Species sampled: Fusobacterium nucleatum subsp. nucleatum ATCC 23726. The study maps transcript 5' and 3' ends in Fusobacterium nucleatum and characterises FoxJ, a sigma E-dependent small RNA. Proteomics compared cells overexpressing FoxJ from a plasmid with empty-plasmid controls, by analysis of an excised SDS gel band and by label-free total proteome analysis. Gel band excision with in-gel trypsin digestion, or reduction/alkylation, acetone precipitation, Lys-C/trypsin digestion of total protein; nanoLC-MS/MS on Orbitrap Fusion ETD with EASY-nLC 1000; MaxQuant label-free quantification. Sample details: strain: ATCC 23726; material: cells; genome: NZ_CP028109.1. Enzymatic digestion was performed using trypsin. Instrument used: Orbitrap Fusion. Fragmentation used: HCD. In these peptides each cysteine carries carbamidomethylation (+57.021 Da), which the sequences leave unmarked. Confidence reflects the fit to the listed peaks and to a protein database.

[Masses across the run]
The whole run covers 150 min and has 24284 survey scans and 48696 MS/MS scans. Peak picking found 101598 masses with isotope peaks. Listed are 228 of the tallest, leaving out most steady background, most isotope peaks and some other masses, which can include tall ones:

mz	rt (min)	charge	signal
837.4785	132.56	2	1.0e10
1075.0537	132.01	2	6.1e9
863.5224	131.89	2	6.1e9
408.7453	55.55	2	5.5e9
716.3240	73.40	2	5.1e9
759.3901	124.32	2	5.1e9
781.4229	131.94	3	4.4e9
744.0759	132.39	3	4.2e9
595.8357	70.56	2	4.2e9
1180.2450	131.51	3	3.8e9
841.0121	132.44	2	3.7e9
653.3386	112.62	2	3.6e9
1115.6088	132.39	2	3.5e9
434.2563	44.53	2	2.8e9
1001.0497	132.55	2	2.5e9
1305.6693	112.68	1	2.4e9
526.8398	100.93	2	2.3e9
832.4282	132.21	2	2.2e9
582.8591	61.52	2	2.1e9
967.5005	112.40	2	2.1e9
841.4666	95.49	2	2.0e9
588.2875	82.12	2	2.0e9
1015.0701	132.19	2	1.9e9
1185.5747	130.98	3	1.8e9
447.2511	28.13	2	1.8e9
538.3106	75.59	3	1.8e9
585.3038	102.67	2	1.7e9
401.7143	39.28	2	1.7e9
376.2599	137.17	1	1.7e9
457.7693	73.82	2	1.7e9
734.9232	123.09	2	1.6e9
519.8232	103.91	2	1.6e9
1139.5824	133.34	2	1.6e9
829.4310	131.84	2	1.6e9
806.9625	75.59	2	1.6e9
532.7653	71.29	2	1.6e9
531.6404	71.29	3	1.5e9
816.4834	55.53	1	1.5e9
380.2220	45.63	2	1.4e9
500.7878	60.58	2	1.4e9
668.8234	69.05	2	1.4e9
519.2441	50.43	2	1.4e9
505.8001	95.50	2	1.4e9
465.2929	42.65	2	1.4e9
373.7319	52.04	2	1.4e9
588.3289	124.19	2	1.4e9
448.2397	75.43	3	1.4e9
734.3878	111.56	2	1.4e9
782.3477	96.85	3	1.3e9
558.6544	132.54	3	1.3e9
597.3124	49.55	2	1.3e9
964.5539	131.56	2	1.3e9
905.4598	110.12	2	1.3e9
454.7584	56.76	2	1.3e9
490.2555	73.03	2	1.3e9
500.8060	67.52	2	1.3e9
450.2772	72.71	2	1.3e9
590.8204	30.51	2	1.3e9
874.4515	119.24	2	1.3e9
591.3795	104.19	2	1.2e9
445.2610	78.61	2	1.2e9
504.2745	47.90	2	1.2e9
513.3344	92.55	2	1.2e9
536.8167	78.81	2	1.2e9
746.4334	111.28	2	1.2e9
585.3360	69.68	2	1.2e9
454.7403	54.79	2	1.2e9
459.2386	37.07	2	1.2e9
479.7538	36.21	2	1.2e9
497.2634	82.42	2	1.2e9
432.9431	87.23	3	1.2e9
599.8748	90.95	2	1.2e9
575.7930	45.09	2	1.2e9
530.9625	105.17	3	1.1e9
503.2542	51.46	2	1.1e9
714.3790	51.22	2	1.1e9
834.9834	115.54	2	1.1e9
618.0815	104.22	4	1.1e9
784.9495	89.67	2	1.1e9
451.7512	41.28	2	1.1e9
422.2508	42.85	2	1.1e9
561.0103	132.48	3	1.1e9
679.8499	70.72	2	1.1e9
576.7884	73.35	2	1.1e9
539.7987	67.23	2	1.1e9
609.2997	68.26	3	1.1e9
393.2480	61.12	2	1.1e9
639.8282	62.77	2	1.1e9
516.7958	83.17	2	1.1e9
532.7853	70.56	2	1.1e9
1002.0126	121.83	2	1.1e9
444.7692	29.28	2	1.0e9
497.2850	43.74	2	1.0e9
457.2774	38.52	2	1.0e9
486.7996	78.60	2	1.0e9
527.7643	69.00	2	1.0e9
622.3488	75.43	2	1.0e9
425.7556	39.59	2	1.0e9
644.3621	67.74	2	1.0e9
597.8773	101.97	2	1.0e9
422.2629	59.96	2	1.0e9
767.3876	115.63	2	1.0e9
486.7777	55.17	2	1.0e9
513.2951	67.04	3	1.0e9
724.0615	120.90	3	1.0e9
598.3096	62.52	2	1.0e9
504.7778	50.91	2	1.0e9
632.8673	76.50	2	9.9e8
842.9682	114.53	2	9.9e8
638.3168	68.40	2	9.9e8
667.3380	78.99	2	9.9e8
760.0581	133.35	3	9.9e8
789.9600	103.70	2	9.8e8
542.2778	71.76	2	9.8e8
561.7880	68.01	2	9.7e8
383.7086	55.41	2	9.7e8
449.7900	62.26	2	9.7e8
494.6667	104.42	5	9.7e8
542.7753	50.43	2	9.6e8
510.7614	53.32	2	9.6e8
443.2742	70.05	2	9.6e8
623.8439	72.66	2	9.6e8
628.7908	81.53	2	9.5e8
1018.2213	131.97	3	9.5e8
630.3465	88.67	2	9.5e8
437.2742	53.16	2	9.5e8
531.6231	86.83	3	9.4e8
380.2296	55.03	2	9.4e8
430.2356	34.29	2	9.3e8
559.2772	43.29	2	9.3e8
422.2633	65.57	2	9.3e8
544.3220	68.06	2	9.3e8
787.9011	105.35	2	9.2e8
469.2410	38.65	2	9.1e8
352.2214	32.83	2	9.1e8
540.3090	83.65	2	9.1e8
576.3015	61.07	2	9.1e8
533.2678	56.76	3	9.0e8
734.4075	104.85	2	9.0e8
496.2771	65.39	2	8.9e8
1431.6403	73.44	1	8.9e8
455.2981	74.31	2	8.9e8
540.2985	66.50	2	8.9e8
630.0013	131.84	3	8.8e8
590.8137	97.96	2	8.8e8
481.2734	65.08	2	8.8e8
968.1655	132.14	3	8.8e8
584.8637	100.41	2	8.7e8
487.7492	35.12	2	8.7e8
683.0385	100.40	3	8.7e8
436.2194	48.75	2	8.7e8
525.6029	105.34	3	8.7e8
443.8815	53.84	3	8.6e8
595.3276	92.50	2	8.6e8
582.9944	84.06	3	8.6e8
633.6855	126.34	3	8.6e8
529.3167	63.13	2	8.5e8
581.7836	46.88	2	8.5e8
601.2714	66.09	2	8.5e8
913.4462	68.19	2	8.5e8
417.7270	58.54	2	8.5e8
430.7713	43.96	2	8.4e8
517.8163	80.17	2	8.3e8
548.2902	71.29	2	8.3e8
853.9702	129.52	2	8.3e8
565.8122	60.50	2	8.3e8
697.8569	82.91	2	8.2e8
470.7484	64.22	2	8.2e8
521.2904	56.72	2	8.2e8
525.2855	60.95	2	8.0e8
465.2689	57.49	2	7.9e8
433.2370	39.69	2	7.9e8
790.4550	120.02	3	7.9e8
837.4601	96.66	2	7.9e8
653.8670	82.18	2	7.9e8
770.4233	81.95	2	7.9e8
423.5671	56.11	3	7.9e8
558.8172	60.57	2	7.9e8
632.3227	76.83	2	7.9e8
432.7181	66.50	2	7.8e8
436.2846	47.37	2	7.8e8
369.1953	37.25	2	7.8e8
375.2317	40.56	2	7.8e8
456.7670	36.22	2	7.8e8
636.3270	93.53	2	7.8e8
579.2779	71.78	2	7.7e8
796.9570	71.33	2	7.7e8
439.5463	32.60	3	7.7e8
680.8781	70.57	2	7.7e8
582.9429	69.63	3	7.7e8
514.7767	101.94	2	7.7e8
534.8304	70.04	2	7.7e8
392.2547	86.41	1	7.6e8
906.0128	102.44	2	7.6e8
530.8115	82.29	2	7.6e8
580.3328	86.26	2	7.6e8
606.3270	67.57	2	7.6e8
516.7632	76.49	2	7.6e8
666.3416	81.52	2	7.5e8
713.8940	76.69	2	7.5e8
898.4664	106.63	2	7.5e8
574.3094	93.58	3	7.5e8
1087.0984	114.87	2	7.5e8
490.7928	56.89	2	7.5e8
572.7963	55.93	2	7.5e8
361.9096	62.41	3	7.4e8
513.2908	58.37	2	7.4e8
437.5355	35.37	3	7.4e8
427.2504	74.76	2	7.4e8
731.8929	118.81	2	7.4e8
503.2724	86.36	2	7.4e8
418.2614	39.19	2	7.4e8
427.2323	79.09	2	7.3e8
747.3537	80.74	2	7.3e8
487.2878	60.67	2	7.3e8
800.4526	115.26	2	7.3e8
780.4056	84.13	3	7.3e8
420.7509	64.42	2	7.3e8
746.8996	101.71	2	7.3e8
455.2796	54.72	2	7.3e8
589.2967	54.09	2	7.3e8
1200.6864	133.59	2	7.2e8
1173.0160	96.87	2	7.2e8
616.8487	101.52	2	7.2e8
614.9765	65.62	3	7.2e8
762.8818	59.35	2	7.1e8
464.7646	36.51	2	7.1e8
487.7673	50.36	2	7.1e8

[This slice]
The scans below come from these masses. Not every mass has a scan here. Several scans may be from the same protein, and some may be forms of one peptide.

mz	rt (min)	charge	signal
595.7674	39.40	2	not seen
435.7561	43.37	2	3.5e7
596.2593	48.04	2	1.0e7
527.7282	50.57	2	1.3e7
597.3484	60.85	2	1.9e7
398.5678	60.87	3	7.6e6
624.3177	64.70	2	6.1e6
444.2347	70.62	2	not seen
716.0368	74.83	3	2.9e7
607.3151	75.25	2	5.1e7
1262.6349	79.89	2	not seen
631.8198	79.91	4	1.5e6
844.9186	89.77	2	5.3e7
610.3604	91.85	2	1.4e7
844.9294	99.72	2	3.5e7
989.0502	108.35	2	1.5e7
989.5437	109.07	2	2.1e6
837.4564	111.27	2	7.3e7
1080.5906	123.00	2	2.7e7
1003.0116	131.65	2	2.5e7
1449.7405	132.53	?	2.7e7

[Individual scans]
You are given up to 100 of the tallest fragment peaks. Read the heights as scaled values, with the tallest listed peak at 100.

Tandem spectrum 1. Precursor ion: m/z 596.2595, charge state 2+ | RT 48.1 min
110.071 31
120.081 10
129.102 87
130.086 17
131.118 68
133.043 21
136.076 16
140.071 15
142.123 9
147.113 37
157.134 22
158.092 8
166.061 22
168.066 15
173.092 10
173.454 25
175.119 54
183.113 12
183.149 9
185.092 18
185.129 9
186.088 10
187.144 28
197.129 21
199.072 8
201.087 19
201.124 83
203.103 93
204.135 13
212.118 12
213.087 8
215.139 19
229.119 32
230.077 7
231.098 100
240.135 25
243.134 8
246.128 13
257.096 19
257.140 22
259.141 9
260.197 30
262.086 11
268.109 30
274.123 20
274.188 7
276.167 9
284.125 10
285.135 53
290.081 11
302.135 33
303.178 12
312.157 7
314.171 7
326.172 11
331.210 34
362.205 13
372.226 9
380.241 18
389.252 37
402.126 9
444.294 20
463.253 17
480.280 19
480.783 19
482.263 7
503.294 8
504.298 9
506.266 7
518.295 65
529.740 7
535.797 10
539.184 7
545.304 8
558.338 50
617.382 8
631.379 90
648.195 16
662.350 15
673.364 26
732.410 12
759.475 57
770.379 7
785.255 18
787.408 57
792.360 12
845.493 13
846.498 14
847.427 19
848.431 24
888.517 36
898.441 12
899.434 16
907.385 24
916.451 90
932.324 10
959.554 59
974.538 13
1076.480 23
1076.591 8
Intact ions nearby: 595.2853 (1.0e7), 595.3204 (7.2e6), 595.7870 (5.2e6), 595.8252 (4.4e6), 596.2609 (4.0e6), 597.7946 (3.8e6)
Peptide matches:
1. FHN(+0.98)GNDMDIK, favoured
Source protein: ABC transporter, substrate-binding protein, family 5 (dppA, D5RB36), if the peptide is right
What each peak is: 110.071 is imm. H | 120.081 is imm. F | 129.102 is y(1)-H2O | 130.086 is y(1)-NH3 | 147.113 is y(1) | 257.140 is a(2) | 260.197 is y(2) | 285.135 is b(2) | 506.266 is y(4) | 792.360 is y(7) | 907.385 is y(8) | 932.324 is b(8)

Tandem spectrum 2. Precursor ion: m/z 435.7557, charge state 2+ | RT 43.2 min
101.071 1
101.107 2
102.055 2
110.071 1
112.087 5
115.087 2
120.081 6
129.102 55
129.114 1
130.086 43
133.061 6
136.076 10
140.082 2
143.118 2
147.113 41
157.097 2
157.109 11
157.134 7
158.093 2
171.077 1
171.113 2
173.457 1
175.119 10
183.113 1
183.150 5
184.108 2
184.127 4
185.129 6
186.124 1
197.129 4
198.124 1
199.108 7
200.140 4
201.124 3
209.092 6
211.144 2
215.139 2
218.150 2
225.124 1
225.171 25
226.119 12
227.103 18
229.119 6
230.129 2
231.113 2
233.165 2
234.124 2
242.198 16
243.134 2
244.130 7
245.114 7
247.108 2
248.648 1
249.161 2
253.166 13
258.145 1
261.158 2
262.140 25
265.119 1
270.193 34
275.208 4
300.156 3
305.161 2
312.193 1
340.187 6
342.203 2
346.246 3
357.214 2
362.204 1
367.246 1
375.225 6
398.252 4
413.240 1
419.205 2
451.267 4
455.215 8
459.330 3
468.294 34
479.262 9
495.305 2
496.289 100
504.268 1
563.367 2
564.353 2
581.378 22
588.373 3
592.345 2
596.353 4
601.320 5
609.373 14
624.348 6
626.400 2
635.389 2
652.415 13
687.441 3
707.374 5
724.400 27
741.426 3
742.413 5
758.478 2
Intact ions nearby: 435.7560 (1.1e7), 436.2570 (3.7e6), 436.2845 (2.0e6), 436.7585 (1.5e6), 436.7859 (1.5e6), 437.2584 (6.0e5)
Peptide matches:
1. RIPELDK, secure
Source protein: ABC transporter, substrate-binding protein, family 5 (dppA, D5RB36)
What each peak is: 101.107 is imm. K | 102.055 is imm. E | 112.087 is imm. R-NH3 | 129.102 is y(1)-H2O | 129.114 is a(1) | 130.086 is y(1)-NH3 | 147.113 is y(1) | 183.150 is internal-IP-CO | 199.108 is internal-PE-CO | 201.124 is internal-LD-CO | 209.092 is internal-PE-H2O | 211.144 is internal-IP | 215.139 is internal-EL-CO | 225.124 is internal-EL-H2O | 227.103 is internal-PE | 229.119 is internal-LD | 242.198 is a(2) | 243.134 is internal-EL | 244.130 is y(2)-H2O | 245.114 is y(2)-NH3 | 248.648 is b(4)^2 | 253.166 is b(2)-NH3 | 262.140 is y(2) | 270.193 is b(2) | 340.187 is internal-IPE | 357.214 is y(3)-H2O | 367.246 is b(3) | 375.225 is y(3) | 455.215 is internal-PELD | 468.294 is a(4) | 479.262 is b(4)-NH3 | 496.289 is b(4) | 504.268 is y(4) | 581.378 is a(5) | 592.345 is b(5)-NH3 | 601.320 is y(5) | 609.373 is b(5) | 707.374 is b(6)-NH3 | 724.400 is b(6)

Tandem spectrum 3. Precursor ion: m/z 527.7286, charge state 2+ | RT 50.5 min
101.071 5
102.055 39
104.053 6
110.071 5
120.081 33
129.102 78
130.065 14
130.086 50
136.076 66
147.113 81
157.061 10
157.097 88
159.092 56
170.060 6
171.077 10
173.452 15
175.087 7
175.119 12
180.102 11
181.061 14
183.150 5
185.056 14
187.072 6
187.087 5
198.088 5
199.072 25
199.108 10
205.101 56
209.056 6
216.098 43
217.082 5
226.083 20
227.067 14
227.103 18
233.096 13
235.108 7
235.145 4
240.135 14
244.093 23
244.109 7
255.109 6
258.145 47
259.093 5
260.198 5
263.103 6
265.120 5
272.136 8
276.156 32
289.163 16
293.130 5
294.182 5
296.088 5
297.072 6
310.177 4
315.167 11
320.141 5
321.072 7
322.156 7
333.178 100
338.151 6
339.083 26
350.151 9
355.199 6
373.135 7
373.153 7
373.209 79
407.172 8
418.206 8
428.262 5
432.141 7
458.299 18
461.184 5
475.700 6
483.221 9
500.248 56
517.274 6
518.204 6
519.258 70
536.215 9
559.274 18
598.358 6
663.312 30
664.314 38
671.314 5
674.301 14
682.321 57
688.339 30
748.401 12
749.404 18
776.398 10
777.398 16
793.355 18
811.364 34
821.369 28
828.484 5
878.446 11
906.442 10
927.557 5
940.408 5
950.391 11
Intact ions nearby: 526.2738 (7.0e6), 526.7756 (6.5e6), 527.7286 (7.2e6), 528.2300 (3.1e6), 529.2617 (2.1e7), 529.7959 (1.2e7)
Peptide matches:
1. NEEYWGEK, secure
Source protein: ABC transporter, substrate-binding protein, family 5 (dppA, D5RB36)
What each peak is: 102.055 is imm. E | 129.102 is y(1)-H2O | 130.086 is y(1)-NH3 | 136.076 is imm. Y | 147.113 is y(1) | 159.092 is imm. W | 216.098 is a(2) | 226.083 is b(2)-H2O | 227.067 is b(2)-NH3 | 244.093 is b(2) | 258.145 is y(2)-H2O | 276.156 is y(2) | 315.167 is y(3)-H2O | 333.178 is y(3) | 373.135 is b(3) | 373.153 is internal-WGE | 407.172 is internal-YWG | 519.258 is y(4) | 536.215 is internal-EYWG | 664.314 is y(5)-H2O | 682.321 is y(5) | 793.355 is y(6)-H2O | 811.364 is y(6) | 940.408 is y(7)
Likely interfering peptide: TMFDGEPEK [z=2] - 233.096 is b(2) | 373.209 is y(3) | 559.274 is y(5) | 674.301 is y(6) | 821.369 is y(7)

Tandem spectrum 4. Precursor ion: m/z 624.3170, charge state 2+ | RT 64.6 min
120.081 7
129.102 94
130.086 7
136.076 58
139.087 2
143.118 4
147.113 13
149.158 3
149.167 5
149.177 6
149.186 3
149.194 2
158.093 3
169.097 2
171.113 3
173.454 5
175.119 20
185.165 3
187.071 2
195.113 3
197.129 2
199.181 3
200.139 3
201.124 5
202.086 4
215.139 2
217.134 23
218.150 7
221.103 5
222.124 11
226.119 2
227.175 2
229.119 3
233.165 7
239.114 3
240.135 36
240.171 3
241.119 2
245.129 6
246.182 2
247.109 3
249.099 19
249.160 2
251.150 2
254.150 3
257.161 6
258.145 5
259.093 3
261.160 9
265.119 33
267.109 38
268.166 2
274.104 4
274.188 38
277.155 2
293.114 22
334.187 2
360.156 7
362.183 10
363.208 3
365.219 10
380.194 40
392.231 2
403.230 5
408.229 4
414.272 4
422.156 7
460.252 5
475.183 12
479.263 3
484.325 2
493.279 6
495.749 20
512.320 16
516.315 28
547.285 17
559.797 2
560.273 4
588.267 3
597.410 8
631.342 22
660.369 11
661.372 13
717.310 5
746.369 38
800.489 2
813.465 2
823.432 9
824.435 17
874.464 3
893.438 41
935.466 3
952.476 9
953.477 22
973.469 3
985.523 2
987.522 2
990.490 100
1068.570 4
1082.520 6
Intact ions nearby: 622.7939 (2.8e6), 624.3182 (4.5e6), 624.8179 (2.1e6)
Peptide matches:
1. EKPFDDIEVR, secure
Source protein: ABC transporter, substrate-binding protein, family 5 (dppA, D5RB36)
What each peak is: 120.081 is imm. F | 158.093 is y(1)-NH3 | 175.119 is y(1) | 240.135 is b(2)-H2O | 241.119 is b(2)-NH3 | 257.161 is y(2)-NH3 | 258.145 is b(2) | 274.188 is y(2) | 360.156 is internal-PFD | 403.230 is y(3) | 475.183 is internal-PFDD | 495.749 is y(8)^2 | 516.315 is y(4) | 559.797 is y(9)^2 | 588.267 is internal-PFDDI | 631.342 is y(5) | 717.310 is internal-PFDDIE | 746.369 is y(6) | 893.438 is y(7) | 973.469 is y(8)-NH3 | 990.490 is y(8)
Likely interfering peptide: YEEYLSGEVR [z=2] - 293.114 is b(2) | 422.156 is b(3) | 460.252 is y(4) | 547.285 is y(5) | 660.369 is y(6) | 823.432 is y(7) | 952.476 is y(8)

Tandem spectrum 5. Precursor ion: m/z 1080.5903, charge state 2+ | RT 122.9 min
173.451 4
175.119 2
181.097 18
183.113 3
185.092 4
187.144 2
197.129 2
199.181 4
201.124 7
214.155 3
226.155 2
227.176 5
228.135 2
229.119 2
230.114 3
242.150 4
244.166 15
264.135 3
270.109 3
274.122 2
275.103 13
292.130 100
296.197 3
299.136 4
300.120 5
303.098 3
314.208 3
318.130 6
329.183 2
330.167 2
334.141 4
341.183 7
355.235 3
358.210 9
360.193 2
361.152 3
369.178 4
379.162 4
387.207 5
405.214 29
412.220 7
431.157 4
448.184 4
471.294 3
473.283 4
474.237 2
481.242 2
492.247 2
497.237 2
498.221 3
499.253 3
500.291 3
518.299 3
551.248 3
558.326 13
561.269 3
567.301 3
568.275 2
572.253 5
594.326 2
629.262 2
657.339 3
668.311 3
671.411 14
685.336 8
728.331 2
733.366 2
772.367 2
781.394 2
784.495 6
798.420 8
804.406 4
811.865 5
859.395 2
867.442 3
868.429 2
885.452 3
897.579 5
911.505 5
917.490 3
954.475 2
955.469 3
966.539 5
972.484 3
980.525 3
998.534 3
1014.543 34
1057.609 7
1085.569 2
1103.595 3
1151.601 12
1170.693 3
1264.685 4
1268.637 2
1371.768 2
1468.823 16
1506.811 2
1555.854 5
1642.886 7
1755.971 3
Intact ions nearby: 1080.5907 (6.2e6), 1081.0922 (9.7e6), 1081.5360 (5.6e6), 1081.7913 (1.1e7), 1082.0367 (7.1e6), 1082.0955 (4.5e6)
Peptide matches:
1. YQILSSPSNLCLILSLNPK, secure
Source protein: ABC transporter, substrate-binding protein, family 5 (dppA, D5RB36)
What each peak is: 183.113 is internal-LS-H2O | 185.092 is internal-SP | 199.181 is internal-IL-CO | 201.124 is internal-LS | 214.155 is internal-QI-CO | 226.155 is y(2)-H2O | 227.176 is internal-IL | 228.135 is internal-NL | 242.150 is internal-QI | 244.166 is y(2) | 264.135 is a(2) | 274.122 is b(2)-H2O | 275.103 is b(2)-NH3 | 292.130 is b(2) | 296.197 is internal-ILS-H2O | 299.136 is internal-PSN | 314.208 is internal-ILS | 341.183 is y(3)-NH3 | 355.235 is internal-QIL | 358.210 is y(3) | 387.207 is b(3)-H2O | 405.214 is b(3) | 412.220 is internal-PSNL | 471.294 is y(4) | 500.291 is b(4)-H2O | 518.299 is b(4) | 558.326 is y(5) | 572.253 is internal-PSNLC | 671.411 is y(6) | 685.336 is internal-PSNLCL | 784.495 is y(7) | 897.579 is y(8) | 972.484 is b(9)-H2O | 1057.609 is y(9) | 1085.569 is b(10)-H2O | 1170.693 is y(10) | 1371.768 is y(12) | 1468.823 is y(13) | 1555.854 is y(14) | 1642.886 is y(15) | 1755.971 is y(16)

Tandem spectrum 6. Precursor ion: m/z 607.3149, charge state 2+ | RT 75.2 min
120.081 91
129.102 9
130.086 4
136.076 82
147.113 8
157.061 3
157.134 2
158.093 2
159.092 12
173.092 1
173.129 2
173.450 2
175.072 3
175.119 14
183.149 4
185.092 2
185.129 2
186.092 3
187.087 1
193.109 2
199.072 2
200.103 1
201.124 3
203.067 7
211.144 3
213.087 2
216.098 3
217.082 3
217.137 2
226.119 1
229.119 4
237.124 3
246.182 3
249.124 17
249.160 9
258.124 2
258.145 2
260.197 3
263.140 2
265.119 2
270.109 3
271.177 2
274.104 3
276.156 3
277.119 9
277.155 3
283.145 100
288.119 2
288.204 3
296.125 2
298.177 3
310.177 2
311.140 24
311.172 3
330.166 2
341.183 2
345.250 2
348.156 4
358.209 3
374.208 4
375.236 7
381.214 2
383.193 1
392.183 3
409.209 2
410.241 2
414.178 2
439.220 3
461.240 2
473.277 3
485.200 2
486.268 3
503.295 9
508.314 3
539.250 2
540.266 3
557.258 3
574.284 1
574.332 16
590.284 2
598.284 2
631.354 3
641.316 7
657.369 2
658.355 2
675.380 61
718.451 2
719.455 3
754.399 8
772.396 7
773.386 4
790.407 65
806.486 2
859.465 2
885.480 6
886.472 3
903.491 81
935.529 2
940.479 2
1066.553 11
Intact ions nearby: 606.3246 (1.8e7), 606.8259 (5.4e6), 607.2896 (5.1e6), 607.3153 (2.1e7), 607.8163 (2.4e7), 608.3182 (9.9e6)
Peptide matches:
1. FYLDTAQSIR, secure
Source protein: ABC transporter, substrate-binding protein, family 5 (dppA, D5RB36)
What each peak is: 120.081 is imm. F | 136.076 is imm. Y | 158.093 is y(1)-NH3 | 173.092 is internal-TA | 173.129 is internal-SI-CO | 175.119 is y(1) | 199.072 is internal-DT-H2O | 200.103 is internal-AQ | 201.124 is internal-SI | 216.098 is internal-QS | 217.082 is internal-DT | 229.119 is internal-LD | 249.160 is internal-YL-CO | 270.109 is internal-DTA-H2O | 271.177 is y(2)-NH3 | 277.155 is internal-YL | 283.145 is a(2) | 288.119 is internal-DTA | 288.204 is y(2) | 311.140 is b(2) | 330.166 is internal-LDT | 358.209 is y(3)-NH3 | 375.236 is y(3) | 392.183 is internal-YLD | 486.268 is y(4)-NH3 | 503.295 is y(4) | 539.250 is b(4) | 574.332 is y(5) | 657.369 is y(6)-H2O | 658.355 is y(6)-NH3 | 675.380 is y(6) | 772.396 is y(7)-H2O | 773.386 is y(7)-NH3 | 790.407 is y(7) | 885.480 is y(8)-H2O | 886.472 is y(8)-NH3 | 903.491 is y(8) | 1066.553 is y(9)

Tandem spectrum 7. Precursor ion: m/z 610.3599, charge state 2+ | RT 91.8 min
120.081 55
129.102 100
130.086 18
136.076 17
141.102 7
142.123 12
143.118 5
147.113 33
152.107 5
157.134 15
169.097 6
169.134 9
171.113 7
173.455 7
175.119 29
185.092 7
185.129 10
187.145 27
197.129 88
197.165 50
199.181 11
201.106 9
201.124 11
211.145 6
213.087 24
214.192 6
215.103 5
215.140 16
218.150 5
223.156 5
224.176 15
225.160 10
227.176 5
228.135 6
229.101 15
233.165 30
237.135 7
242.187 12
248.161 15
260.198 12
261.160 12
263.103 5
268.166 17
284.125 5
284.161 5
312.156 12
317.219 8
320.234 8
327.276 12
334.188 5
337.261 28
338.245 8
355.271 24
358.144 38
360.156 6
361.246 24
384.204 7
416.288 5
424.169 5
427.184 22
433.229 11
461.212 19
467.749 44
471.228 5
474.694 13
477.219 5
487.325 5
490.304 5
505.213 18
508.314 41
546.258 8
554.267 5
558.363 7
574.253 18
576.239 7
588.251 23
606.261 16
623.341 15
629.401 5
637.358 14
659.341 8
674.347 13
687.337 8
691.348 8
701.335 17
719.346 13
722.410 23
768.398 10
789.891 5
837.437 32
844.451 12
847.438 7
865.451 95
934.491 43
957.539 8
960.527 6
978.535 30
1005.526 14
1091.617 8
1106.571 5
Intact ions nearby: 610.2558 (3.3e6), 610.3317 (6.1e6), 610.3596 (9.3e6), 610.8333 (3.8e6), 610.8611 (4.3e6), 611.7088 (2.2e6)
Peptide matches:
1. KLLPMEFTLK, secure
Source protein: ABC transporter, substrate-binding protein, family 5 (dppA, D5RB36)
What each peak is: 120.081 is imm. F | 129.102 is y(1)-H2O | 130.086 is y(1)-NH3 | 147.113 is y(1) | 214.192 is a(2) | 224.176 is b(2)-H2O | 225.160 is b(2)-NH3 | 242.187 is b(2) | 260.198 is y(2) | 327.276 is a(3) | 337.261 is b(3)-H2O | 338.245 is b(3)-NH3 | 355.271 is b(3) | 358.144 is internal-PME | 361.246 is y(3) | 433.229 is y(7)^2 | 471.228 is internal-LPME | 490.304 is y(4)-H2O | 505.213 is internal-PMEF | 508.314 is y(4) | 606.261 is internal-PMEFT | 637.358 is y(5) | 719.346 is internal-PMEFTL | 768.398 is y(6) | 847.438 is y(7)-H2O | 865.451 is y(7) | 960.527 is b(8) | 978.535 is y(8) | 1091.617 is y(9)
Likely interfering peptide: LTAPDVDFLTK [z=2] - 215.140 is b(2) | 248.161 is y(2) | 623.341 is y(5) | 722.410 is y(6) | 837.437 is y(7) | 934.491 is y(8) | 1005.526 is y(9) | 1106.571 is y(10)

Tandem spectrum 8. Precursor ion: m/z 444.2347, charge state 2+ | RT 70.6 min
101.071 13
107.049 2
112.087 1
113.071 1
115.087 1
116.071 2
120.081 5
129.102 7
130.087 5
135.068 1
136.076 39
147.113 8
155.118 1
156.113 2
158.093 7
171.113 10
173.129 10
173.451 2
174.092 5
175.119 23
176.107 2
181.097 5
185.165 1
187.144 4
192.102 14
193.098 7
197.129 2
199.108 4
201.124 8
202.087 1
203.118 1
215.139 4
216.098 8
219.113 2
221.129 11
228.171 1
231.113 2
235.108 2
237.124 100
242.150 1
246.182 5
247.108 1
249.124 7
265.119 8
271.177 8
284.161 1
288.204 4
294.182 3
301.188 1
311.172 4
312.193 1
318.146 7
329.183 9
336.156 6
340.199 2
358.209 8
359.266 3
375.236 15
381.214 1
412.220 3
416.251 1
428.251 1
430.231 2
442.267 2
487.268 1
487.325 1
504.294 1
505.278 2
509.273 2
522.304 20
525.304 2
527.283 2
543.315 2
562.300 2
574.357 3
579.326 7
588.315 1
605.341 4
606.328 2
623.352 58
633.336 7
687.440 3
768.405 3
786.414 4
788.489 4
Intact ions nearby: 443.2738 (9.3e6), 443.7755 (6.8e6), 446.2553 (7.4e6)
Peptide matches:
1. TYTFSIR, secure
Source protein: ABC transporter, substrate-binding protein, family 5 (dppA, D5RB36)
What each peak is: 112.087 is imm. R-NH3 | 120.081 is imm. F | 136.076 is imm. Y | 158.093 is y(1)-NH3 | 173.129 is internal-SI-CO | 175.119 is y(1) | 201.124 is internal-SI | 221.129 is internal-TF-CO | 231.113 is internal-TF-H2O | 235.108 is internal-FS | 237.124 is a(2) | 247.108 is b(2)-H2O | 249.124 is internal-TF | 265.119 is b(2) | 271.177 is y(2)-NH3 | 288.204 is y(2) | 318.146 is internal-TFS-H2O | 336.156 is internal-TFS | 358.209 is y(3)-NH3 | 375.236 is y(3) | 504.294 is y(4)-H2O | 505.278 is y(4)-NH3 | 522.304 is y(4) | 605.341 is y(5)-H2O | 606.328 is y(5)-NH3 | 623.352 is y(5) | 768.405 is y(6)-H2O | 786.414 is y(6)

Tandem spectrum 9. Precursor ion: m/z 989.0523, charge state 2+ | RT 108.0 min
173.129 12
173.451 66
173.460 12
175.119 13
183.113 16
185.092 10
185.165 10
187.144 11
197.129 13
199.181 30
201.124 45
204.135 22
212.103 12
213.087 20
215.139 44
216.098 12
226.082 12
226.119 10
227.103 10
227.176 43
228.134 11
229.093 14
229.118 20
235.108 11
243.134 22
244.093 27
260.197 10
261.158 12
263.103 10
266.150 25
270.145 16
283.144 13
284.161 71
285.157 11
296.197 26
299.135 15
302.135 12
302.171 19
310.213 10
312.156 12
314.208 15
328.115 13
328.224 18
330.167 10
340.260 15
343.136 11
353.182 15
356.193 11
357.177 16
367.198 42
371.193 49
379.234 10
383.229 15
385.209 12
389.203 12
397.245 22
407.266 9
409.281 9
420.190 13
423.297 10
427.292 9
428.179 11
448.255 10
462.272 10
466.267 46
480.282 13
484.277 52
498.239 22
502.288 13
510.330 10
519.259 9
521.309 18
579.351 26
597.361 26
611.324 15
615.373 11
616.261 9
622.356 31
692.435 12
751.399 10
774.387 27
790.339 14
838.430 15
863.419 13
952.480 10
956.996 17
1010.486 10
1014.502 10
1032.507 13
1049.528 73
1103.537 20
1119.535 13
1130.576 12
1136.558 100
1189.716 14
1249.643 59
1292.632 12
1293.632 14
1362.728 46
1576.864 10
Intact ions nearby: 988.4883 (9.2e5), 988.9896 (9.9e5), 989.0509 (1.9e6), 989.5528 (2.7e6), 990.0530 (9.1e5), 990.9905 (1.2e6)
Peptide matches:
1. ISTVTILISPNSETNFLK, secure
Source protein: ABC transporter, substrate-binding protein, family 5 (dppA, D5RB36)
What each peak is: 173.129 is a(2) | 183.113 is b(2)-H2O | 201.124 is b(2) | 260.197 is y(2) | 284.161 is b(3)-H2O | 296.197 is internal-VTI-H2O | 299.135 is internal-SPN | 302.171 is b(3) | 310.213 is internal-TIL-H2O | 314.208 is internal-VTI | 328.224 is internal-TIL | 340.260 is internal-ILI | 383.229 is b(4)-H2O | 389.203 is internal-STVT | 407.266 is y(3) | 427.292 is internal-VTIL | 428.179 is internal-PNSE | 484.277 is b(5)-H2O | 502.288 is b(5) | 521.309 is y(4) | 597.361 is b(6)-H2O | 615.373 is b(6) | 622.356 is y(5) | 751.399 is y(6) | 838.430 is y(7) | 952.480 is y(8) | 1032.507 is y(9)-NH3 | 1049.528 is y(9) | 1119.535 is y(10)-NH3 | 1136.558 is y(10) | 1249.643 is y(11) | 1362.728 is y(12) | 1576.864 is y(14)
Likely interfering peptide: LENNNVYANAVYLMYGK [z=2] - 204.135 is y(2) | 243.134 is b(2) | 357.177 is b(3) | 367.198 is y(3) | 498.239 is y(4) | 611.324 is y(5) | 774.387 is y(6) | 1292.632 is y(11)

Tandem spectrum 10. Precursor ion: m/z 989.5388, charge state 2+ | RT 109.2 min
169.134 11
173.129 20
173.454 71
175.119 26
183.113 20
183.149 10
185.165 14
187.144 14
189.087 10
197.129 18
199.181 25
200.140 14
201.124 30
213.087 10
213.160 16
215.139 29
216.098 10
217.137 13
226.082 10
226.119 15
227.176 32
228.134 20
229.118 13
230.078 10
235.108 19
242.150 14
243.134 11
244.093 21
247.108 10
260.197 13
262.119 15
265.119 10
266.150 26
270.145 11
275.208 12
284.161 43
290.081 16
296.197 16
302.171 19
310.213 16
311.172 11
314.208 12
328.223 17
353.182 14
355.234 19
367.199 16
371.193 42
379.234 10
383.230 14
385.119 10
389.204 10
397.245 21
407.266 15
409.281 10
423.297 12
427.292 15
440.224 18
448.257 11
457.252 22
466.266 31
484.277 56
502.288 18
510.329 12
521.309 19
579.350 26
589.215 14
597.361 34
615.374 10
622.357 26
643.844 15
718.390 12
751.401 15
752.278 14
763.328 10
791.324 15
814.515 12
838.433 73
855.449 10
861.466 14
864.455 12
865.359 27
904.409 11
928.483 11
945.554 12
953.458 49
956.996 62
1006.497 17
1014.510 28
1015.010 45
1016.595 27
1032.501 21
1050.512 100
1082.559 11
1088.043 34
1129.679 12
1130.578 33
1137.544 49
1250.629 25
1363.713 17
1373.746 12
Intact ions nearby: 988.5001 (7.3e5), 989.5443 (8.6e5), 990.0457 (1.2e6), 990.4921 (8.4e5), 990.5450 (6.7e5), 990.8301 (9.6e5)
Compared with scan 9, this peptide measures about 0.97 Da heavier. Recurring here: that scan's b(5), b(6), y(2), y(3), y(4), y(5), y(6) and y(7). Moved by the same mass: scan 9's y(8) to 953.458, y(9) to 1050.512, y(10) to 1137.544, y(11) to 1250.629, y(12) to 1363.713.
Peptide matches:
1. ISTVTILISPN(+0.98)SETNFLK, secure
Source protein: ABC transporter, substrate-binding protein, family 5 (dppA, D5RB36)
What each peak is: 173.129 is a(2) | 183.113 is b(2)-H2O | 201.124 is b(2) | 260.197 is y(2) | 284.161 is b(3)-H2O | 296.197 is internal-VTI-H2O | 302.171 is b(3) | 310.213 is internal-TIL-H2O | 314.208 is internal-VTI | 328.223 is internal-TIL | 383.230 is b(4)-H2O | 389.204 is internal-STVT | 407.266 is y(3) | 427.292 is internal-VTIL | 484.277 is b(5)-H2O | 502.288 is b(5) | 521.309 is y(4) | 597.361 is b(6)-H2O | 615.374 is b(6) | 622.357 is y(5) | 751.401 is y(6) | 838.433 is y(7) | 953.458 is y(8) | 1032.501 is y(9)-H2O | 1050.512 is y(9) | 1137.544 is y(10) | 1250.629 is y(11) | 1363.713 is y(12)

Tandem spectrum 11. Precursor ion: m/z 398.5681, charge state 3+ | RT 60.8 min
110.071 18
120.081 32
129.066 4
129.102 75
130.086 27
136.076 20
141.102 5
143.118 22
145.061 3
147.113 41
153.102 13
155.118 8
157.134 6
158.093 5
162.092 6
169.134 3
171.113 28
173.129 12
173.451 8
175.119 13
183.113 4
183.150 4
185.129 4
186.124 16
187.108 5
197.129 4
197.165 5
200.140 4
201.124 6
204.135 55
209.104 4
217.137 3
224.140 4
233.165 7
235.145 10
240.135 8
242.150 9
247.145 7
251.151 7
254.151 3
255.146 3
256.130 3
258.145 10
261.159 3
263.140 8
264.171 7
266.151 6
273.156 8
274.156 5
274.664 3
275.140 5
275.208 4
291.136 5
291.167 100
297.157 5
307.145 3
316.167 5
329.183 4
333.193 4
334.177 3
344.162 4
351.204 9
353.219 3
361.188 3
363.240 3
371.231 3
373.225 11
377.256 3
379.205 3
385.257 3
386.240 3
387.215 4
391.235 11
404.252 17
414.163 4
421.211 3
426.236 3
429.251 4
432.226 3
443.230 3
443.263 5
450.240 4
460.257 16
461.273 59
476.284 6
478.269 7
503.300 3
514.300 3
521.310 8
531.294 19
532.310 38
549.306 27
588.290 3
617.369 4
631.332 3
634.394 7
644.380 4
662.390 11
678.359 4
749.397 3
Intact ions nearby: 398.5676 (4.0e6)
Peptide matches:
1. KYVASLAGLSGK, secure
Source protein: ABC transporter, substrate-binding protein, family 5 (dppA, D5RB36)
What each peak is: 129.066 is internal-AG | 129.102 is y(1)-H2O | 130.086 is y(1)-NH3 | 136.076 is imm. Y | 143.118 is internal-VA-CO | 145.061 is internal-SG | 147.113 is y(1) | 157.134 is internal-LA-CO | 171.113 is internal-VA | 173.129 is internal-SL-CO | 183.113 is internal-SL-H2O | 185.129 is internal-LA | 186.124 is y(2)-H2O | 187.108 is y(2)-NH3 | 201.124 is internal-SL | 204.135 is y(2) | 235.145 is internal-YV-CO | 242.150 is internal-LAG | 258.145 is y(6)-NH3^2 | 263.140 is internal-YV | 264.171 is a(2) | 266.151 is b(5)-H2O^2 | 273.156 is y(3)-H2O | 274.156 is b(2)-H2O | 275.140 is b(2)-NH3 | 291.167 is y(3) | 329.183 is internal-SLAG | 334.177 is internal-YVA | 363.240 is a(3) | 371.231 is internal-VASL | 373.225 is b(3)-H2O | 386.240 is y(4)-H2O | 387.215 is b(8)-NH3^2 | 391.235 is b(3) | 404.252 is y(4) | 421.211 is internal-YVAS | 443.263 is y(5)-H2O | 461.273 is y(5) | 514.300 is y(6)-H2O | 521.310 is a(5) | 531.294 is b(5)-H2O | 532.310 is y(6) | 549.306 is b(5) | 634.394 is a(6) | 644.380 is b(6)-H2O | 662.390 is b(6)

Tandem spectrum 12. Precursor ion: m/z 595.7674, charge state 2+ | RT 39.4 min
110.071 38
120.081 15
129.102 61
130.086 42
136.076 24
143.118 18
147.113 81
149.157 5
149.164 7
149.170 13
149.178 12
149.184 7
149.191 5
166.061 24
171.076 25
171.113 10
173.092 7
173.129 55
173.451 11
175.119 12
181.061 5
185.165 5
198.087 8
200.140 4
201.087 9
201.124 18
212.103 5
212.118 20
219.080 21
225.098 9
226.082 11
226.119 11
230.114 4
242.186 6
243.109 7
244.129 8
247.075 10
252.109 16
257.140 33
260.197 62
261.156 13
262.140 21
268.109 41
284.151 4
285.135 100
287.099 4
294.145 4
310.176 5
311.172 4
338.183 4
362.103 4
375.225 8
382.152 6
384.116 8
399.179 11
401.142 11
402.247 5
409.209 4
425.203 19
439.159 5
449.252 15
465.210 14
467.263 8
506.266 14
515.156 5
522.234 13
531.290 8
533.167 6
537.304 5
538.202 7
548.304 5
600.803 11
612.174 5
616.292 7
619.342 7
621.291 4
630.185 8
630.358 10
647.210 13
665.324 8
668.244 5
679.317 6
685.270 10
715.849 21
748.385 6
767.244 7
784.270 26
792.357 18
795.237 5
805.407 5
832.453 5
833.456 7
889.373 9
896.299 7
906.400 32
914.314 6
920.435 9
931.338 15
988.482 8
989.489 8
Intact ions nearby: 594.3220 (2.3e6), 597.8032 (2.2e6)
Peptide matches:
1. FHNGNDMDIK, secure
Source protein: ABC transporter, substrate-binding protein, family 5 (dppA, D5RB36)
What each peak is: 110.071 is imm. H | 120.081 is imm. F | 129.102 is y(1)-H2O | 130.086 is y(1)-NH3 | 147.113 is y(1) | 242.186 is y(2)-H2O | 257.140 is a(2) | 260.197 is y(2) | 285.135 is b(2) | 287.099 is internal-GND | 362.103 is internal-DMD | 375.225 is y(3) | 382.152 is b(3)-NH3 | 399.179 is b(3) | 401.142 is internal-NGND | 506.266 is y(4) | 522.234 is y(9)^2 | 621.291 is y(5) | 668.244 is b(6)-NH3 | 685.270 is b(6) | 792.357 is y(7) | 889.373 is y(8)-NH3 | 906.400 is y(8) | 914.314 is b(8)-NH3 | 931.338 is b(8)

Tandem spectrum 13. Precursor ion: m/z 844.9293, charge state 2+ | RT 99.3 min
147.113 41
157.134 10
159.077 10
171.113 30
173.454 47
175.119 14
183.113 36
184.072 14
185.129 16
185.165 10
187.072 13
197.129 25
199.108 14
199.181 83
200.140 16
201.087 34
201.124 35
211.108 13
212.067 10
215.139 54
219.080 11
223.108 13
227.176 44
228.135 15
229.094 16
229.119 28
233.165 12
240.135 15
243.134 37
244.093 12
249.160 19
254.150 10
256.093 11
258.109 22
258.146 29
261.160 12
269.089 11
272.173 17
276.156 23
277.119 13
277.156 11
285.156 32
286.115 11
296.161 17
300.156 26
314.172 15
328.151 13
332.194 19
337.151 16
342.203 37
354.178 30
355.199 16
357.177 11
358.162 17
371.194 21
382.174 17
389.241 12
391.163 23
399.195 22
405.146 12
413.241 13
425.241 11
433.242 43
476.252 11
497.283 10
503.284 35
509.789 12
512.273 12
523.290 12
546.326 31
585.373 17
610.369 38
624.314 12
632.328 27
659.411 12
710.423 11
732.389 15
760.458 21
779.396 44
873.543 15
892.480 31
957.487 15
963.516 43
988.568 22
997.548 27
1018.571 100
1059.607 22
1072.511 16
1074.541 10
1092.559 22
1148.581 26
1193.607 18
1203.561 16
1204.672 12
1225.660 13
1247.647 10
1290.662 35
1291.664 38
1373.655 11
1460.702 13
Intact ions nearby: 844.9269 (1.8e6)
Peptide matches:
1. LGNNPTEALFENIEK, secure
Source protein: ABC transporter, substrate-binding protein, family 5 (dppA, D5RB36)
What each peak is: 147.113 is y(1) | 171.113 is b(2) | 258.146 is y(2)-H2O | 276.156 is y(2) | 285.156 is b(3) | 286.115 is internal-GNN | 296.161 is internal-EAL-H2O | 314.172 is internal-EAL | 328.151 is internal-PTE | 357.177 is internal-ENI | 382.174 is b(4)-NH3 | 389.241 is y(3) | 391.163 is internal-FEN | 503.284 is y(4) | 512.273 is internal-PTEAL | 632.328 is y(5) | 779.396 is y(6) | 892.480 is y(7) | 963.516 is y(8) | 1074.541 is y(9)-H2O | 1092.559 is y(9) | 1193.607 is y(10) | 1290.662 is y(11) | 1291.664 is y(11)+i

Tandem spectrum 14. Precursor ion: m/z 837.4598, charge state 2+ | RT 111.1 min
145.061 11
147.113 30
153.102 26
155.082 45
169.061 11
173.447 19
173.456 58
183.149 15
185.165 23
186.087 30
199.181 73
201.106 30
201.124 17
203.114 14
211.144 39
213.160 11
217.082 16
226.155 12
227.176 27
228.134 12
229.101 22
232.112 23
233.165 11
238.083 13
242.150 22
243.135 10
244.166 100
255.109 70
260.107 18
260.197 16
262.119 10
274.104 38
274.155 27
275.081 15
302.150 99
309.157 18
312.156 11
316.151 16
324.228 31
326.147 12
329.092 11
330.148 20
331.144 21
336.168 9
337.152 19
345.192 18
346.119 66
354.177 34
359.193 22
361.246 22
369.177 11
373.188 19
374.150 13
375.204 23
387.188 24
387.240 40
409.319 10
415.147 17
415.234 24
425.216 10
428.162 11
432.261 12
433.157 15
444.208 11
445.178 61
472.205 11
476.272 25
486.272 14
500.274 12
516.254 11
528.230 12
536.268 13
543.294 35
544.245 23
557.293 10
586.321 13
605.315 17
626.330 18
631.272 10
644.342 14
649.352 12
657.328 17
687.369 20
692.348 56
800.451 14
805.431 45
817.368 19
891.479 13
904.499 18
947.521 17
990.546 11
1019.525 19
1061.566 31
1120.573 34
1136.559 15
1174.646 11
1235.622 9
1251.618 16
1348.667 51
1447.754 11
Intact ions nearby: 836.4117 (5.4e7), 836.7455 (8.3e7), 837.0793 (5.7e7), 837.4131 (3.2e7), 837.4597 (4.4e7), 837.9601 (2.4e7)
Peptide matches:
1. LLSGEINFLTNIDPK, secure
Source protein: ABC transporter, substrate-binding protein, family 5 (dppA, D5RB36)
What each peak is: 147.113 is y(1) | 199.181 is a(2) | 226.155 is y(2)-H2O | 227.176 is b(2) | 244.166 is y(2) | 359.193 is y(3) | 500.274 is b(5) | 586.321 is y(5) | 687.369 is y(6) | 800.451 is y(7) | 947.521 is y(8) | 1061.566 is y(9) | 1174.646 is y(10) | 1447.754 is y(13)
Likely interfering peptide: ANCVAPGFIQTPMTDVLSEDTIK [z=3] - 186.087 is b(2) | 260.197 is y(2) | 346.119 is b(3) | 361.246 is y(3) | 476.272 is y(4) | 605.315 is y(5) | 692.348 is y(6) | 805.431 is y(7) | 817.368 is b(8) | 904.499 is y(8) | 1019.525 is y(9) | 1120.573 is y(10) | 1251.618 is y(11) | 1348.667 is y(12)

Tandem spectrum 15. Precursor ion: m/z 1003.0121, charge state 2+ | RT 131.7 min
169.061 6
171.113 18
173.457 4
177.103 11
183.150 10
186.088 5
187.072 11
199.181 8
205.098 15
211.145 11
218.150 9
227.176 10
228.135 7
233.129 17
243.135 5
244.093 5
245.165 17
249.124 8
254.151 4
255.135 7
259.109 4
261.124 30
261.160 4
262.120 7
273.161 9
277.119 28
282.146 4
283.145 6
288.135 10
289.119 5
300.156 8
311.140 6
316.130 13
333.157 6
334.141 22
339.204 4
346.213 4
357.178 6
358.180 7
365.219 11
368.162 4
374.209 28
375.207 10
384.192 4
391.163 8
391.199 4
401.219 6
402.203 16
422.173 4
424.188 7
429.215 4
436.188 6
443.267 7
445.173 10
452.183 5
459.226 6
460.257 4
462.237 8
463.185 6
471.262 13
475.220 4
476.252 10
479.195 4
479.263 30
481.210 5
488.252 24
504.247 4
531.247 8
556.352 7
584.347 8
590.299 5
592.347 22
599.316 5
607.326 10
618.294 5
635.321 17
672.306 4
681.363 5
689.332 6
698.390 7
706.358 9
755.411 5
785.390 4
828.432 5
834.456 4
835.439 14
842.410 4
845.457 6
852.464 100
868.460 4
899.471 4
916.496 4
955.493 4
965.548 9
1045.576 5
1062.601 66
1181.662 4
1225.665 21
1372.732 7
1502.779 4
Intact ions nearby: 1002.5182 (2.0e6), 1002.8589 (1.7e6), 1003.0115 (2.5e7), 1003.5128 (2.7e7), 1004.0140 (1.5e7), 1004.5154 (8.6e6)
Peptide matches:
1. GIEGFEFYPLPYLNFAK, secure
Source protein: ABC transporter, substrate-binding protein, family 5 (dppA, D5RB36)
What each peak is: 171.113 is b(2) | 218.150 is y(2) | 282.146 is b(3)-H2O | 300.156 is b(3) | 316.130 is internal-EGF-H2O | 333.157 is internal-NFA | 334.141 is internal-EGF | 357.178 is b(4) | 365.219 is y(3) | 374.209 is internal-YPL | 391.199 is internal-YLN | 424.188 is internal-FEF | 462.237 is y(4)-NH3 | 463.185 is internal-EGFE | 471.262 is internal-YPLP | 476.252 is a(5) | 479.263 is y(4) | 481.210 is internal-GFEF | 488.252 is internal-PYLN | 504.247 is b(5) | 584.347 is internal-PLPYL | 592.347 is y(5) | 635.321 is internal-PYLNF | 698.390 is internal-PLPYLN | 706.358 is internal-PYLNFA | 755.411 is y(6) | 835.439 is y(7)-NH3 | 852.464 is y(7) | 965.548 is y(8) | 1045.576 is y(9)-NH3 | 1062.601 is y(9) | 1225.665 is y(10) | 1372.732 is y(11)

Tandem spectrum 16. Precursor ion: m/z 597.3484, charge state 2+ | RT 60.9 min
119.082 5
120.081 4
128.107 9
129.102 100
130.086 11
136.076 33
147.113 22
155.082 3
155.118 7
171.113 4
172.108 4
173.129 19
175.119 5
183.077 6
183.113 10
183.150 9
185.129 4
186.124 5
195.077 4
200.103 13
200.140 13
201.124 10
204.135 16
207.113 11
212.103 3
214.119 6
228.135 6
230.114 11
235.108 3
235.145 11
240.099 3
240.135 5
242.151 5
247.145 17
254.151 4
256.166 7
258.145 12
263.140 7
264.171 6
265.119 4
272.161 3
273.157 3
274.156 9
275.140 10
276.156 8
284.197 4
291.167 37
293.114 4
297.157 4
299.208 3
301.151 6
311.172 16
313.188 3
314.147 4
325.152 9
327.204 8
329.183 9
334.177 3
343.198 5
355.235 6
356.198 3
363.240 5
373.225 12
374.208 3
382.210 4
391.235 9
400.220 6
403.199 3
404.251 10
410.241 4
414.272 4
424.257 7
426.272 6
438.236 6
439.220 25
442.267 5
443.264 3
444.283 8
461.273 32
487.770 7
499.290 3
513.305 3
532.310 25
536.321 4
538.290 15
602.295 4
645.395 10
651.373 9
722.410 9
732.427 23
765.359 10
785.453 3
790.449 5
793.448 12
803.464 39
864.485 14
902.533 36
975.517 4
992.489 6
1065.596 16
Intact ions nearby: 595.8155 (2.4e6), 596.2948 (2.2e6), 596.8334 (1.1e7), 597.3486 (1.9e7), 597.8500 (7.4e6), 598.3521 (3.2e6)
Same neutral mass as scan 11, in a different charge state and at about the same time. Shared peaks include that scan's b(3), y(1), y(2), y(3), y(4), y(5) and y(6).
Peptide matches:
1. KYVASLAGLSGK, secure
Source protein: ABC transporter, substrate-binding protein, family 5 (dppA, D5RB36)
What each peak is: 129.102 is y(1)-H2O | 130.086 is y(1)-NH3 | 136.076 is imm. Y | 147.113 is y(1) | 186.124 is y(2)-H2O | 204.135 is y(2) | 242.151 is internal-LAG | 254.151 is internal-ASL-H2O | 258.145 is y(6)-NH3^2 | 264.171 is a(2) | 272.161 is internal-ASL | 273.157 is y(3)-H2O | 274.156 is b(2)-H2O | 275.140 is b(2)-NH3 | 291.167 is y(3) | 334.177 is internal-YVA | 343.198 is internal-ASLA | 355.235 is internal-LAGL | 363.240 is a(3) | 373.225 is b(3)-H2O | 374.208 is b(3)-NH3 | 391.235 is b(3) | 404.251 is y(4) | 443.264 is y(5)-H2O | 461.273 is y(5) | 532.310 is y(6) | 645.395 is y(7) | 732.427 is y(8) | 785.453 is y(9)-H2O | 790.449 is b(8) | 803.464 is y(9) | 902.533 is y(10) | 1065.596 is y(11)
Likely interfering peptide: VTQAAALVYEK [z=2] - 201.124 is b(2) | 276.156 is y(2) | 329.183 is b(3) | 400.220 is b(4) | 439.220 is y(3) | 538.290 is y(4) | 651.373 is y(5) | 722.410 is y(6) | 793.448 is y(7) | 864.485 is y(8)

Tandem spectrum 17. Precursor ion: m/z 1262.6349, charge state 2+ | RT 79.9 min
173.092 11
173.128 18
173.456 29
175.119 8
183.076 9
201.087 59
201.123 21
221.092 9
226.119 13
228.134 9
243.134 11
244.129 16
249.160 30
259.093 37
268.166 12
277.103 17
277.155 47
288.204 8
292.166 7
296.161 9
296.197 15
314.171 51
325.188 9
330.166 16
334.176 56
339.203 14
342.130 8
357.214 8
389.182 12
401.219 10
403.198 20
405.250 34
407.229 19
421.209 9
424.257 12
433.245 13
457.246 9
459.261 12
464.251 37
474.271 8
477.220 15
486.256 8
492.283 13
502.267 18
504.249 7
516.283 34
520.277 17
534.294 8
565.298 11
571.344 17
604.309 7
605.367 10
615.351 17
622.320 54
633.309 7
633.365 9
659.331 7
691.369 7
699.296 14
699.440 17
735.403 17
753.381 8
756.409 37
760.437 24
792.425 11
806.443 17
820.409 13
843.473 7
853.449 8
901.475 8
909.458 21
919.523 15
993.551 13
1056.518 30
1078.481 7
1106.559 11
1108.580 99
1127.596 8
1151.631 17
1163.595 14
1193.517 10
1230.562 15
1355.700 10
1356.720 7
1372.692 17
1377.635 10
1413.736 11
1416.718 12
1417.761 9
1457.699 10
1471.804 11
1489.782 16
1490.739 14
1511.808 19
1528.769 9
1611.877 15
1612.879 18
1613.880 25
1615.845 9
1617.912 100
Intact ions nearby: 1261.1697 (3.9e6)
Peptide matches:
1. EAIVPDENKDHLEDIAIGTGPYK, secure
Source protein: ABC transporter, substrate-binding protein, family 5 (dppA, D5RB36)
What each peak is: 173.092 is a(2) | 183.076 is b(2)-H2O | 201.087 is b(2) | 292.166 is y(2)-H2O | 296.161 is b(3)-H2O | 314.171 is b(3) | 342.130 is internal-PDE | 407.229 is y(3) | 464.251 is y(4) | 492.283 is b(5)-H2O | 565.298 is y(5) | 604.309 is y(6)-H2O | 622.320 is y(6) | 699.296 is internal-PDENKD | 735.403 is y(7) | 806.443 is y(8) | 919.523 is y(9) | 1056.518 is y(19)^2 | 1163.595 is y(11) | 1413.736 is y(13) | 1528.769 is y(14)

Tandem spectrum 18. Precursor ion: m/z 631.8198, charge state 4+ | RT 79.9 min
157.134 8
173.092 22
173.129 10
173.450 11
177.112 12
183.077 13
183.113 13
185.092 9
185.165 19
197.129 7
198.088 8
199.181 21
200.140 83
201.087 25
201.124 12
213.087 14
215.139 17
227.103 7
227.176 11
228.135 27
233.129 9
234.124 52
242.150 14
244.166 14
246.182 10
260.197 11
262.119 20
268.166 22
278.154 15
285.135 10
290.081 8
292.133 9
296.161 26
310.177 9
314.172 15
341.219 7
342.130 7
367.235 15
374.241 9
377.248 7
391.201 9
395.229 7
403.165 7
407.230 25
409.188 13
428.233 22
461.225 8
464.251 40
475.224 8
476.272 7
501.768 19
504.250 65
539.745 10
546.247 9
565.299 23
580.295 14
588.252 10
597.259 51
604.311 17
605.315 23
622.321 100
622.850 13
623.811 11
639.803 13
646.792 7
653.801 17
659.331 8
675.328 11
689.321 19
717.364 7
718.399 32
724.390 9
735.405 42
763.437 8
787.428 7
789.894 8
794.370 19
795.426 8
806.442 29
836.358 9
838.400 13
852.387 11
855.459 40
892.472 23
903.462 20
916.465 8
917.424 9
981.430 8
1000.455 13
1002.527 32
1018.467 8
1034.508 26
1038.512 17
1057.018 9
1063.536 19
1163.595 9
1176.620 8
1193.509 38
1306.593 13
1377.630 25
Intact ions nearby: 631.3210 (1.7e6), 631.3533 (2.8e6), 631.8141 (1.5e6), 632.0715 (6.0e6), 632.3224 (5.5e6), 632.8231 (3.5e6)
Same neutral mass as scan 17, in a different charge state and at about the same time. Recurring here: scan 17's b(3), y(3), y(4), y(5), y(6), y(7), y(8) and y(11).
Peptide matches:
1. EAIVPDENKDHLEDIAIGTGPYK, probable
Source protein: ABC transporter, substrate-binding protein, family 5 (dppA, D5RB36)
What each peak is: 173.092 is a(2) | 183.077 is b(2)-H2O | 201.087 is b(2) | 242.150 is internal-AIG | 296.161 is b(3)-H2O | 310.177 is y(2) | 314.172 is b(3) | 342.130 is internal-PDE | 395.229 is b(4)-H2O | 407.230 is y(3) | 464.251 is y(4) | 565.299 is y(5) | 604.311 is y(6)-H2O | 622.321 is y(6) | 735.405 is y(7) | 794.370 is b(14)-H2O^2 | 806.442 is y(8) | 1163.595 is y(11)

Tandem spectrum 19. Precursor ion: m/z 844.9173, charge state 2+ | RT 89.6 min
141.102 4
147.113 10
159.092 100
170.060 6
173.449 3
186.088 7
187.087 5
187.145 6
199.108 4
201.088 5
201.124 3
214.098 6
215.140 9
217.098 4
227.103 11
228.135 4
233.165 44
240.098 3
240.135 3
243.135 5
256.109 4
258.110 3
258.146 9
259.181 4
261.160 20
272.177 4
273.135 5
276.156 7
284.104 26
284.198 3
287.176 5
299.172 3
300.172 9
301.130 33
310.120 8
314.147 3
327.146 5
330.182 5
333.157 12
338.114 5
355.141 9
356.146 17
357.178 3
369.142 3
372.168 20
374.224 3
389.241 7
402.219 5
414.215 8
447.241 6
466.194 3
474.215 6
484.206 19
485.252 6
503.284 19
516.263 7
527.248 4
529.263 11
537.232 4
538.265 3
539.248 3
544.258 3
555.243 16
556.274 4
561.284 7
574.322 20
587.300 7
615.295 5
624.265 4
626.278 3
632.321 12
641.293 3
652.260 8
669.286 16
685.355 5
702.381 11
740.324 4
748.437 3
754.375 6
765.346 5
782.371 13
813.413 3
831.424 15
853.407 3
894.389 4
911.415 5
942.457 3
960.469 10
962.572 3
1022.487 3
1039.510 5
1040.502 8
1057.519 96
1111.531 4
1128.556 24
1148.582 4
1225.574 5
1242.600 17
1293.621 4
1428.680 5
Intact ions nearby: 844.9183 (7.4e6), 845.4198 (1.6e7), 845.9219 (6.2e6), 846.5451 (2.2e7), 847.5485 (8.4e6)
Peptide matches:
1. FLWNAPEEQANLEK, secure
Source protein: ABC transporter, substrate-binding protein, family 5 (dppA, D5RB36)
What each peak is: 147.113 is y(1) | 159.092 is imm. W | 186.088 is internal-NA | 199.108 is internal-PE-CO | 215.140 is internal-LE-CO | 227.103 is internal-PE | 228.135 is internal-NL | 233.165 is a(2) | 240.098 is internal-EQ-H2O | 243.135 is internal-LE | 258.110 is internal-EQ | 258.146 is y(2)-H2O | 261.160 is b(2) | 272.177 is internal-LW-CO | 273.135 is internal-WN-CO | 276.156 is y(2) | 299.172 is internal-ANL | 300.172 is internal-LW | 301.130 is internal-WN | 314.147 is internal-QAN | 356.146 is internal-PEE | 357.178 is internal-NLE | 372.168 is internal-WNA | 389.241 is y(3) | 414.215 is internal-LWN | 447.241 is b(3) | 484.206 is internal-PEEQ | 485.252 is internal-LWNA | 503.284 is y(4) | 529.263 is y(9)^2 | 544.258 is b(4)-NH3 | 555.243 is internal-PEEQA | 556.274 is y(10)-NH3^2 | 561.284 is b(4) | 574.322 is y(5) | 615.295 is b(5)-NH3 | 632.321 is b(5) | 669.286 is internal-PEEQAN | 685.355 is y(6)-NH3 | 702.381 is y(6) | 813.413 is y(7)-H2O | 831.424 is y(7) | 942.457 is y(8)-H2O | 960.469 is y(8) | 1039.510 is y(9)-H2O | 1040.502 is y(9)-NH3 | 1057.519 is y(9) | 1111.531 is y(10)-NH3 | 1128.556 is y(10) | 1225.574 is y(11)-NH3 | 1242.600 is y(11) | 1428.680 is y(12)

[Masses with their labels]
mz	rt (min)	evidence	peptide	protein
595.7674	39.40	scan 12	FHNGNDMDIK	dppA
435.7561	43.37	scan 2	RIPELDK	dppA
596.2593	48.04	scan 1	FHN(+0.98)GNDMDIK (uncertain)	dppA, if the peptide is right
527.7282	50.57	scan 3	NEEYWGEK	dppA
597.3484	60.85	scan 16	KYVASLAGLSGK	dppA
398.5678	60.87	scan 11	KYVASLAGLSGK	dppA
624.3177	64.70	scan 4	EKPFDDIEVR	dppA
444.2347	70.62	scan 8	TYTFSIR	dppA
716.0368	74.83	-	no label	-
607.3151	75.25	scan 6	FYLDTAQSIR	dppA
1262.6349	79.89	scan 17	EAIVPDENKDHLEDIAIGTGPYK	dppA
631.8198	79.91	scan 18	EAIVPDENKDHLEDIAIGTGPYK	dppA
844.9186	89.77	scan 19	FLWNAPEEQANLEK	dppA
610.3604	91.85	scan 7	KLLPMEFTLK	dppA
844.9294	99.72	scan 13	LGNNPTEALFENIEK	dppA
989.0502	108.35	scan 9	ISTVTILISPNSETNFLK	dppA
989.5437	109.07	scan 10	ISTVTILISPN(+0.98)SETNFLK	dppA
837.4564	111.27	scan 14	LLSGEINFLTNIDPK	dppA
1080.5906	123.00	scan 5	YQILSSPSNLCLILSLNPK	dppA
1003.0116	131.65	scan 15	GIEGFEFYPLPYLNFAK	dppA
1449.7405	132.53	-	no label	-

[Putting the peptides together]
- Scans 2, 3, 4, 5, 6, 7, 8, 9, 10, 11, 12, 13, 14, 15, 16, 17, 18 and 19: 15 peptides of ABC transporter, substrate-binding protein, family 5 (dppA, D5RB36). These scans cover residues 90-96, 101-110, 123-137, 163-185, 200-207, 210-278, 313-326, 335-344, 351-360, 389-400 and 474-490 of its 495 residues. Scan 1 may belong here too.